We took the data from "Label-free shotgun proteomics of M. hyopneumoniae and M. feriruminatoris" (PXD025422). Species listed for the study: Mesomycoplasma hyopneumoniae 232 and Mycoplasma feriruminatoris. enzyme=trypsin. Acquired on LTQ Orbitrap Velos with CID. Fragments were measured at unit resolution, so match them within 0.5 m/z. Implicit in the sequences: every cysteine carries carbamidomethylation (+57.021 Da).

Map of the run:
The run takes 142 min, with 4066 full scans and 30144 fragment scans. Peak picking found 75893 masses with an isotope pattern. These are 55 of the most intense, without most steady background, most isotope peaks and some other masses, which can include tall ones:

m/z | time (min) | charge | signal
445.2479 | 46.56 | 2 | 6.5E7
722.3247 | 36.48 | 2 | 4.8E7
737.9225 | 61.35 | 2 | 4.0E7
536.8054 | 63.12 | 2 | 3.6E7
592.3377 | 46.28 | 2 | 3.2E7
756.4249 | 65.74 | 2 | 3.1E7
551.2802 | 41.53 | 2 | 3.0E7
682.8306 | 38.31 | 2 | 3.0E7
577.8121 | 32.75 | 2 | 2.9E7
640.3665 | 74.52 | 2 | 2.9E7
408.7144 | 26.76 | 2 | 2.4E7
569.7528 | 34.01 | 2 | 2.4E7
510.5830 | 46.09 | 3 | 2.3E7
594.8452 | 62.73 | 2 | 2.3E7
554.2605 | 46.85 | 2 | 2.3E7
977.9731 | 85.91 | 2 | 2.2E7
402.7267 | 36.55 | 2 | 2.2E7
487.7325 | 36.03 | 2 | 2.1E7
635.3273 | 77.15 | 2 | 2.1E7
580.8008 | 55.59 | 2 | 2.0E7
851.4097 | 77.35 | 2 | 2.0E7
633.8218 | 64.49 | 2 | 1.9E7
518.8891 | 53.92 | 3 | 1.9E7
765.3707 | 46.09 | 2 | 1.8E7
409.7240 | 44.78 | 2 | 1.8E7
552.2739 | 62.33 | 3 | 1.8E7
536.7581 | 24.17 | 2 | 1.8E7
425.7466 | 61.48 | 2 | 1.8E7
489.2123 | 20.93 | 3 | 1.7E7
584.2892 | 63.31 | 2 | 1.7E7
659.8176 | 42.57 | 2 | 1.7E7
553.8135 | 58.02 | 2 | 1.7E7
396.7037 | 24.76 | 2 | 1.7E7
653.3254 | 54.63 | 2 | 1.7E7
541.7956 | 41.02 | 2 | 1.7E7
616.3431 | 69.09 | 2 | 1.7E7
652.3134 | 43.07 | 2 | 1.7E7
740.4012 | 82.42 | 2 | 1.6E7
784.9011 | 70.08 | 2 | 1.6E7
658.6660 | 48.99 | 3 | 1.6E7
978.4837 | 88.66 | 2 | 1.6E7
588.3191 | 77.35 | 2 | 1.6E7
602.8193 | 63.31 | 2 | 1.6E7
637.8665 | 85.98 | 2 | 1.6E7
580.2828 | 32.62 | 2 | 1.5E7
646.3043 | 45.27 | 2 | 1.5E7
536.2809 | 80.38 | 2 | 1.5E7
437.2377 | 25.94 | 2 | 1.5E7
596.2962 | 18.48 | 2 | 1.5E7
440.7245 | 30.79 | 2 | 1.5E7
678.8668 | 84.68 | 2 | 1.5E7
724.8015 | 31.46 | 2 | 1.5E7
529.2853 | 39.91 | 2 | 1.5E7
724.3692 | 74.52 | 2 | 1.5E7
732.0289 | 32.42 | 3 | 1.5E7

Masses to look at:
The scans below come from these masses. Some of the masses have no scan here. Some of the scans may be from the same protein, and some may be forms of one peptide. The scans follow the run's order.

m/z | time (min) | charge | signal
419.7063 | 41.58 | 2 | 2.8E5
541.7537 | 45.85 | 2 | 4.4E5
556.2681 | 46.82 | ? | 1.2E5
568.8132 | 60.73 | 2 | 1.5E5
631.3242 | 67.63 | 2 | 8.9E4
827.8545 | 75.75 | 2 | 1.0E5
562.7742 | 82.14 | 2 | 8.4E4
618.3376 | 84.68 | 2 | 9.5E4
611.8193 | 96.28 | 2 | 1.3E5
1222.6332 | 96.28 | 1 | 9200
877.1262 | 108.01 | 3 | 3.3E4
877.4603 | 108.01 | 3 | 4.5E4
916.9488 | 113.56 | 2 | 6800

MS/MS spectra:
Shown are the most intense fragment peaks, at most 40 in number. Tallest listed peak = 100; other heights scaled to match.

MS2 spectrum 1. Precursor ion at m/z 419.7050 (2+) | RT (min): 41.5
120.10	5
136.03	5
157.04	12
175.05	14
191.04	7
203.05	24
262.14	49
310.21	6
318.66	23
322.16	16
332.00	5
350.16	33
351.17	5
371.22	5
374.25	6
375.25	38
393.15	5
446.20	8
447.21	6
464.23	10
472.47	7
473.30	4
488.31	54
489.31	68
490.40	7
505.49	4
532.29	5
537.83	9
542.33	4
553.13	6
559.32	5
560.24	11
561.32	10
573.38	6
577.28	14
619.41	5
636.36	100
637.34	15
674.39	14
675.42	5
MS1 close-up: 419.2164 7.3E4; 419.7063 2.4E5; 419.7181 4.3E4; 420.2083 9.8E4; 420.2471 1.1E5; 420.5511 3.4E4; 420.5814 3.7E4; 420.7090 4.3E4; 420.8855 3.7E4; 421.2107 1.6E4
Top candidate: SDFNISR (near certain, 99%)
Protein: PTS EIIB type-1 domain-containing protein (mhp610, Q5ZZU7, Mesomycoplasma hyopneumoniae)
Identified fragments: 636.36 -> y5, 489.31 -> y4, 262.14 -> y2, 375.25 -> y3, 350.16 -> b3, 203.05 -> b2, 318.66 -> y5²⁺, 322.16 -> a3, 637.34 -> y5 13C, 577.28 -> b5, 175.05 -> a2 or y1, 157.04 -> y1-H2O, 560.24 -> b5-NH3, 464.23 -> b4, 446.20 -> b4-H2O, 490.40 -> y4 13C, 559.32 -> b5-H2O, 351.17 -> b3 13C, 120.10 -> immonium F, 619.41 -> y5-NH3

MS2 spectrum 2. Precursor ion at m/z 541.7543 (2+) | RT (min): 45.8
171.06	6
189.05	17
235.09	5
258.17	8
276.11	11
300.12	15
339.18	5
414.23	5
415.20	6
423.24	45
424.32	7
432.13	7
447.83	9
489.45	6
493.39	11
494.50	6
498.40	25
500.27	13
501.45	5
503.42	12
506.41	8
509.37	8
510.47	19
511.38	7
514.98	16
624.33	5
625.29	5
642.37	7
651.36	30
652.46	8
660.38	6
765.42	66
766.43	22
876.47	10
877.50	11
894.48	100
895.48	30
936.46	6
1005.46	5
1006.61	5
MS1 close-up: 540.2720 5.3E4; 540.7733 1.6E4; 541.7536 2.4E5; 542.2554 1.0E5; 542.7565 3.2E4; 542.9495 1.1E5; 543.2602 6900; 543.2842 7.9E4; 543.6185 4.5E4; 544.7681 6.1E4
Top candidate: STENLDFEK (near certain, 99%)
Protein: PTS EIIB type-1 domain-containing protein (mhp610, Q5ZZU7, Mesomycoplasma hyopneumoniae)
Identified fragments: 894.48 -> y7, 765.42 -> y6, 423.24 -> y3, 895.48 -> y7 13C, 651.36 -> y5, 498.40 -> y8²⁺, 766.43 -> y6 13C, 189.05 -> b2, 300.12 -> b3-H2O, 276.11 -> y2, 877.50 -> y7-NH3, 876.47 -> y7-H2O, 447.83 -> y7²⁺, 258.17 -> y2-H2O, 652.46 -> y5 13C, 642.37 -> b6-H2O, 424.32 -> y3 13C, 432.13 -> b4, 660.38 -> b6, 936.46 -> b8, 415.20 -> b4-NH3, 171.06 -> b2-H2O, 414.23 -> b4-H2O

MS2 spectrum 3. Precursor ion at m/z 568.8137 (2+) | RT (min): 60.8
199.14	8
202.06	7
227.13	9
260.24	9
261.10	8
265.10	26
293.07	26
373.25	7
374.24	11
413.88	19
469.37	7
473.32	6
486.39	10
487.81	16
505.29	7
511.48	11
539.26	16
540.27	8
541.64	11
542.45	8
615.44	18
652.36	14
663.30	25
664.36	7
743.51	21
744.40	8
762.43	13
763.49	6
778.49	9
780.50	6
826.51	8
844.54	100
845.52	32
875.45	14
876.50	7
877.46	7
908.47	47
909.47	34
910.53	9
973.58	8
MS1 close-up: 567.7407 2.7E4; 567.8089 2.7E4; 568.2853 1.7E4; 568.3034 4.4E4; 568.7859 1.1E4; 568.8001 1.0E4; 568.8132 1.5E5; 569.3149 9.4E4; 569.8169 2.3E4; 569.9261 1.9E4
Top candidate: YETQELILK (near certain, 99%)
Protein: peptide chain release factor N(5)-glutamine methyltransferase (hemK, Q601G0, Mesomycoplasma hyopneumoniae)
Identified fragments: 844.54 -> y7, 845.52 -> y7 13C, 265.10 -> a2, 293.07 -> b2, 743.51 -> y6, 413.88 -> y7-H2O²⁺, 615.44 -> y5, 486.39 -> y4, 260.24 -> y2, 744.40 -> y6 13C, 826.51 -> y7-H2O, 505.29 -> b4-NH3, 469.37 -> y4-NH3, 373.25 -> y3, 877.46 -> b7

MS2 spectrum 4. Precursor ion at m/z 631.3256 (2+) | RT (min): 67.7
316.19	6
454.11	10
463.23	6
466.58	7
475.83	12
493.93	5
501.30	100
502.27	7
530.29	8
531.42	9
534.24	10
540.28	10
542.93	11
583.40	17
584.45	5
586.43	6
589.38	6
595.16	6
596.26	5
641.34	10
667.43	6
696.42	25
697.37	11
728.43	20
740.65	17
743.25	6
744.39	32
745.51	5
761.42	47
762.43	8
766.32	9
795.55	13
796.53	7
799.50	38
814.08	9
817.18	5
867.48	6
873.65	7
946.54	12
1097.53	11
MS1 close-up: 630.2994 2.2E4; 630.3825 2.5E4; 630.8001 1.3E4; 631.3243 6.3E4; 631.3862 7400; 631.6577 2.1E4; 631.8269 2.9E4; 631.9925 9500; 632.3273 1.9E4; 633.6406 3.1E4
Top candidate: SDLFANIPEQK (near certain, 99%)
Protein: peptide chain release factor N(5)-glutamine methyltransferase (hemK, Q601G0, Mesomycoplasma hyopneumoniae)
Identified fragments: 501.30 -> y4, 761.42 -> b7, 799.50 -> y7, 744.39 -> b7-NH3, 728.43 -> y6, 946.54 -> y8, 1097.53 -> b10-H2O, 534.24 -> b5, 530.29 -> y9²⁺, 762.43 -> b7 13C, 502.27 -> y4 13C, 463.23 -> b4, 316.19 -> b3, 745.51 -> b7-NH3 13C

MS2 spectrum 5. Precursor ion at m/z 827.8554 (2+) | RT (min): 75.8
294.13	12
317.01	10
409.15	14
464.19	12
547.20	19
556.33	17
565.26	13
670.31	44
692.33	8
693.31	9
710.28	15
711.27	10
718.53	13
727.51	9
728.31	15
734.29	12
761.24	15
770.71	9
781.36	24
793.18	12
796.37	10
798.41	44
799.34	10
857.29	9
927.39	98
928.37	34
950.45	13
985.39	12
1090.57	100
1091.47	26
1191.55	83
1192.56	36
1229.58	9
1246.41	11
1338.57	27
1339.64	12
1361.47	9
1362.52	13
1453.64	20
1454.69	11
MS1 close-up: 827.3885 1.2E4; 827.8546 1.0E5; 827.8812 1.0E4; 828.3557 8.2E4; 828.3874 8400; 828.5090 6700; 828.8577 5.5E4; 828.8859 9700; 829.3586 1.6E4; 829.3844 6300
Top candidate: NSDFTYEQNFDFK (near certain, 99%)
Protein: PTS EIIB type-1 domain-containing protein (mhp610, Q5ZZU7, Mesomycoplasma hyopneumoniae)
Identified fragments: 1090.57 -> y8, 927.39 -> y7, 1191.55 -> y9, 670.31 -> y5, 798.41 -> y6, 1192.56 -> y9 13C, 928.37 -> y7 13C, 1338.57 -> y10, 1091.47 -> y8 13C, 781.36 -> y6-NH3, 1453.64 -> y11, 547.20 -> b5-H2O, 556.33 -> y4, 728.31 -> b6, 710.28 -> b6-H2O, 409.15 -> y3, 718.53 -> y11-H2O²⁺, 565.26 -> b5, 1339.64 -> y10 13C, 294.13 -> y2, 985.39 -> b8, 464.19 -> b4, 1246.41 -> b10, 1454.69 -> y11 13C, 317.01 -> b3, 799.34 -> y6 13C, 727.51 -> y11²⁺, 1229.58 -> b10-NH3, 857.29 -> b7, 1361.47 -> b11

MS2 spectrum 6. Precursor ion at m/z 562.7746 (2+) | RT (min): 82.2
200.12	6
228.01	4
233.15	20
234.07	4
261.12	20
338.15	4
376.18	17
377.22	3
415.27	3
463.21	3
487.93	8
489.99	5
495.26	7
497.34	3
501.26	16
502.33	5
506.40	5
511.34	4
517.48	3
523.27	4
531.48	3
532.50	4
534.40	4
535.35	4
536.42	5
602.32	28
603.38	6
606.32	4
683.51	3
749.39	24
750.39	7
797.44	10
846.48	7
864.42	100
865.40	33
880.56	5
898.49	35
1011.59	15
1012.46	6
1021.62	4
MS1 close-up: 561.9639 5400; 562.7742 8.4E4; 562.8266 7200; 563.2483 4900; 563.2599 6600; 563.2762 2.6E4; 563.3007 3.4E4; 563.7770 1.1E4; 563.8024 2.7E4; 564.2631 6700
Top candidate: IFDFTYYR (near certain, 99%)
Protein: Substrate-specific component FolT of folate ECF transporter (mhp692, Q5ZZL6, Mesomycoplasma hyopneumoniae)
Identified fragments: 864.42 -> y6, 865.40 -> y6 13C, 602.32 -> y4, 749.39 -> y5, 233.15 -> a2, 261.12 -> b2, 376.18 -> b3, 501.26 -> y3, 1011.59 -> y7, 750.39 -> y5 13C, 846.48 -> y6-H2O, 495.26 -> a4, 1012.46 -> y7 13C, 603.38 -> y4 13C, 502.33 -> y3 13C, 523.27 -> b4, 338.15 -> y2, 606.32 -> b5-H2O, 377.22 -> b3 13C

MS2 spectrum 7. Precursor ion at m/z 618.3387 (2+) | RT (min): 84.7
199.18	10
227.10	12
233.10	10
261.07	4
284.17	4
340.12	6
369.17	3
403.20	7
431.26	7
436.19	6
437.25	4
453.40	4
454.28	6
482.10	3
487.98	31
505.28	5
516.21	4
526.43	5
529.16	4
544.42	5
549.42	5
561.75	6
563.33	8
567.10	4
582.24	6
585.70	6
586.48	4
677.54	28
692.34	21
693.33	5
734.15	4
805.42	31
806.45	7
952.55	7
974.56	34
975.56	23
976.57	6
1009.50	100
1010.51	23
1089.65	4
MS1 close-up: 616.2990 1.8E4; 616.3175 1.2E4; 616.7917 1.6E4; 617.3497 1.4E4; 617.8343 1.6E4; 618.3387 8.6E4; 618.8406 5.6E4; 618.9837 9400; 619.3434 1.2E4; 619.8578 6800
Top candidate: IIGFIEMEGVK (near certain, 99%)
Protein: peptide chain release factor N(5)-glutamine methyltransferase (hemK, Q601G0, Mesomycoplasma hyopneumoniae)
Identified fragments: 1009.50 -> y9, 805.42 -> y7, 1010.51 -> y9 13C, 692.34 -> y6, 227.10 -> b2, 199.18 -> a2, 563.33 -> y5, 431.26 -> b4, 952.55 -> y8, 806.45 -> y7 13C, 561.75 -> y10²⁺, 544.42 -> b5, 505.28 -> y9²⁺, 526.43 -> b5-H2O, 693.33 -> y6 13C, 1089.65 -> b10, 284.17 -> b3

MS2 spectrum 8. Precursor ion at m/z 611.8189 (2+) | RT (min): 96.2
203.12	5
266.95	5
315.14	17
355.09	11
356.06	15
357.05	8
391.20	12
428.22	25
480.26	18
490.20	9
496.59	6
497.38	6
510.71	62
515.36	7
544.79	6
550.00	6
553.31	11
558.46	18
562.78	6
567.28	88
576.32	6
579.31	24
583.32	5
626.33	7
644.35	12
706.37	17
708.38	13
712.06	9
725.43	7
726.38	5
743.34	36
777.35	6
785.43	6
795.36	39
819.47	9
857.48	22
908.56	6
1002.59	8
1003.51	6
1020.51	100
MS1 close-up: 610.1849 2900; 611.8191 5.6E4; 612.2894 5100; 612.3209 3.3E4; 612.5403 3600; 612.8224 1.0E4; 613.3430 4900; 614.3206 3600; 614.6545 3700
Top candidate: NSLLSEVNYLA (near certain, 99%)
Protein: Surface lipoprotein (p65, Q5ZZN0, Mesomycoplasma hyopneumoniae)
Identified fragments: 1020.51 -> b9, 795.36 -> y7, 743.34 -> b7, 428.22 -> b4, 579.31 -> y5, 857.48 -> b8, 480.26 -> y4, 315.14 -> b3, 708.38 -> y6, 644.35 -> b6, 1002.59 -> b9-H2O, 725.43 -> b7-H2O, 515.36 -> b5, 626.33 -> b6-H2O, 908.56 -> y8, 497.38 -> b5-H2O, 777.35 -> y7-H2O, 203.12 -> y2

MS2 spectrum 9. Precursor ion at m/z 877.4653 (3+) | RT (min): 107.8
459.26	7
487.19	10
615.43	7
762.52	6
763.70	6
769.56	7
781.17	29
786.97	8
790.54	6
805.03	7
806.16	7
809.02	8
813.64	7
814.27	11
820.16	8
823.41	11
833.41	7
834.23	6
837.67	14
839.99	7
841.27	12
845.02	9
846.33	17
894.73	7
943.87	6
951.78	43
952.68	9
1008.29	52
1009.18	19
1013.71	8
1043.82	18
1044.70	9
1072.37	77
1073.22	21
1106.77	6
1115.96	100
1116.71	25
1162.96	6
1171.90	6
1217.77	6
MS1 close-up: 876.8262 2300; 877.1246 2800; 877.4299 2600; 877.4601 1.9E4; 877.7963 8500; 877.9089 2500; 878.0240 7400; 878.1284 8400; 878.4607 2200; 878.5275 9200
Top candidate: GDVQSGALNNFDTAFLSHIIVSPVK selected as M+1 (likely, 75%); or GDVQSGALNN[Deamidated]FDTAFLSHIIVSPVK (long shot, 5%); or GDVQSGALN[Deamidated]NFDTAFLSHIIVSPVK (long shot, 5%)
The extra dalton could be deamidation or an isotope peak.
Protein: Substrate-specific component FolT of folate ECF transporter (mhp692, Q5ZZL6, Mesomycoplasma hyopneumoniae)
Identified fragments under the best match: 1115.96 -> y21²⁺, 1072.37 -> y20²⁺, 1008.29 -> y18²⁺, 951.78 -> y17²⁺, 1043.82 -> y19²⁺, 837.67 -> y15²⁺, 487.19 -> b5, 786.97 -> y22³⁺, 894.73 -> y16²⁺, 459.26 -> a5, 615.43 -> b7, 769.56 -> b15²⁺, 1106.77 -> y21-H2O²⁺

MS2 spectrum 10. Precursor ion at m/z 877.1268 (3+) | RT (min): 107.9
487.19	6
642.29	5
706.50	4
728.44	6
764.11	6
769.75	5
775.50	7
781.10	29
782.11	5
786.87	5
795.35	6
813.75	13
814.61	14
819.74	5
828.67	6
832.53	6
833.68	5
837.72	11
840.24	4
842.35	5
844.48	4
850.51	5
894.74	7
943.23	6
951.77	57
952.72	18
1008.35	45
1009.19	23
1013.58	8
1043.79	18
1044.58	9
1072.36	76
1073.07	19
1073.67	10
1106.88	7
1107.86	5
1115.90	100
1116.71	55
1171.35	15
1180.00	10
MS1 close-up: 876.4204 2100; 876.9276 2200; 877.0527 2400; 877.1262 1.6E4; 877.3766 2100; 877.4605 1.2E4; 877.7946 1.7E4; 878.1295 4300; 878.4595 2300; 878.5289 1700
Top candidate: GDVQSGALNNFDTAFLSHIIVSPVK (very likely, 90%)
Protein: Substrate-specific component FolT of folate ECF transporter (mhp692, Q5ZZL6, Mesomycoplasma hyopneumoniae)
Identified fragments: 1115.90 -> y21²⁺, 1072.36 -> y20²⁺, 951.77 -> y17²⁺, 1008.35 -> y18²⁺, 781.10 -> y22-H2O³⁺ or y22-NH3³⁺, 1043.79 -> y19²⁺, 837.72 -> y15²⁺, 1180.00 -> y22²⁺, 894.74 -> y16²⁺, 487.19 -> b5, 728.44 -> b8, 764.11 -> y14²⁺, 842.35 -> b9, 642.29 -> y6, 706.50 -> y13²⁺

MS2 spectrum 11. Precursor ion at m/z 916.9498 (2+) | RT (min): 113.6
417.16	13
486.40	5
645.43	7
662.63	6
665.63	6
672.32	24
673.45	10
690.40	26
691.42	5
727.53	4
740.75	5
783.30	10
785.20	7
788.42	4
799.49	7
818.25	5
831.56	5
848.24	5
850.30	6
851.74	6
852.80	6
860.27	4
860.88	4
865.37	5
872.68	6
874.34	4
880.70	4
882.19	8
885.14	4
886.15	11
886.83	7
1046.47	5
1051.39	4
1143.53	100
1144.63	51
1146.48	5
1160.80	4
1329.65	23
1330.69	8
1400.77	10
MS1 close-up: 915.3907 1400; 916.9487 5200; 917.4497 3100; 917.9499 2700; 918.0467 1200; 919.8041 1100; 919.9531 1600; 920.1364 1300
Top candidate: TALFAWPEPFSFYEK (very likely, 90%)
Protein: peptide chain release factor N(5)-glutamine methyltransferase (hemK, Q601G0, Mesomycoplasma hyopneumoniae)
Identified fragments: 1143.53 -> y9, 1144.63 -> y9 13C, 690.40 -> b6, 672.32 -> b6-H2O, 1329.65 -> y10, 1400.77 -> y11, 1330.69 -> y10 13C, 691.42 -> b6 13C, 1046.47 -> y8, 486.40 -> b5-H2O

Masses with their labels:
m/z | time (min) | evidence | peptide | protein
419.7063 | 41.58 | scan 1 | SDFNISR | mhp610
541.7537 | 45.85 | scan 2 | STENLDFEK | mhp610
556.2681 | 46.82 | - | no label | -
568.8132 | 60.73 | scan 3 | YETQELILK | hemK
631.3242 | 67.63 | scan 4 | SDLFANIPEQK | hemK
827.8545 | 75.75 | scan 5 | NSDFTYEQNFDFK | mhp610
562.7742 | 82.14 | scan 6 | IFDFTYYR | mhp692
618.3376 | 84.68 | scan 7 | IIGFIEMEGVK | hemK
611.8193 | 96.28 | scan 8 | NSLLSEVNYLA | p65
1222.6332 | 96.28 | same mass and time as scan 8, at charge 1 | NSLLSEVNYLA | p65
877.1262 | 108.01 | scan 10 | GDVQSGALNNFDTAFLSHIIVSPVK | mhp692
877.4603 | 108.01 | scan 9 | GDVQSGALNNFDTAFLSHIIVSPVK selected as M+1 (uncertain) | mhp692
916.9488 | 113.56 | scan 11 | TALFAWPEPFSFYEK | hemK

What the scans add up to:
- Scans 1, 2 and 5: 3 peptides of PTS EIIB type-1 domain-containing protein (mhp610, Q5ZZU7, Mesomycoplasma hyopneumoniae). These scans cover residues 32-44, 61-67 and 74-82 of its 118 residues.
- Scans 3, 4, 7 and 11: 4 peptides of peptide chain release factor N(5)-glutamine methyltransferase (hemK, Q601G0, Mesomycoplasma hyopneumoniae). These scans cover residues 40-50, 62-70, 132-142 and 169-183 of its 238 residues.
- Scans 6, 9 and 10: 2 peptides of Substrate-specific component FolT of folate ECF transporter (mhp692, Q5ZZL6, Mesomycoplasma hyopneumoniae). These scans cover residues 128-135 and 269-293 of its 321 residues.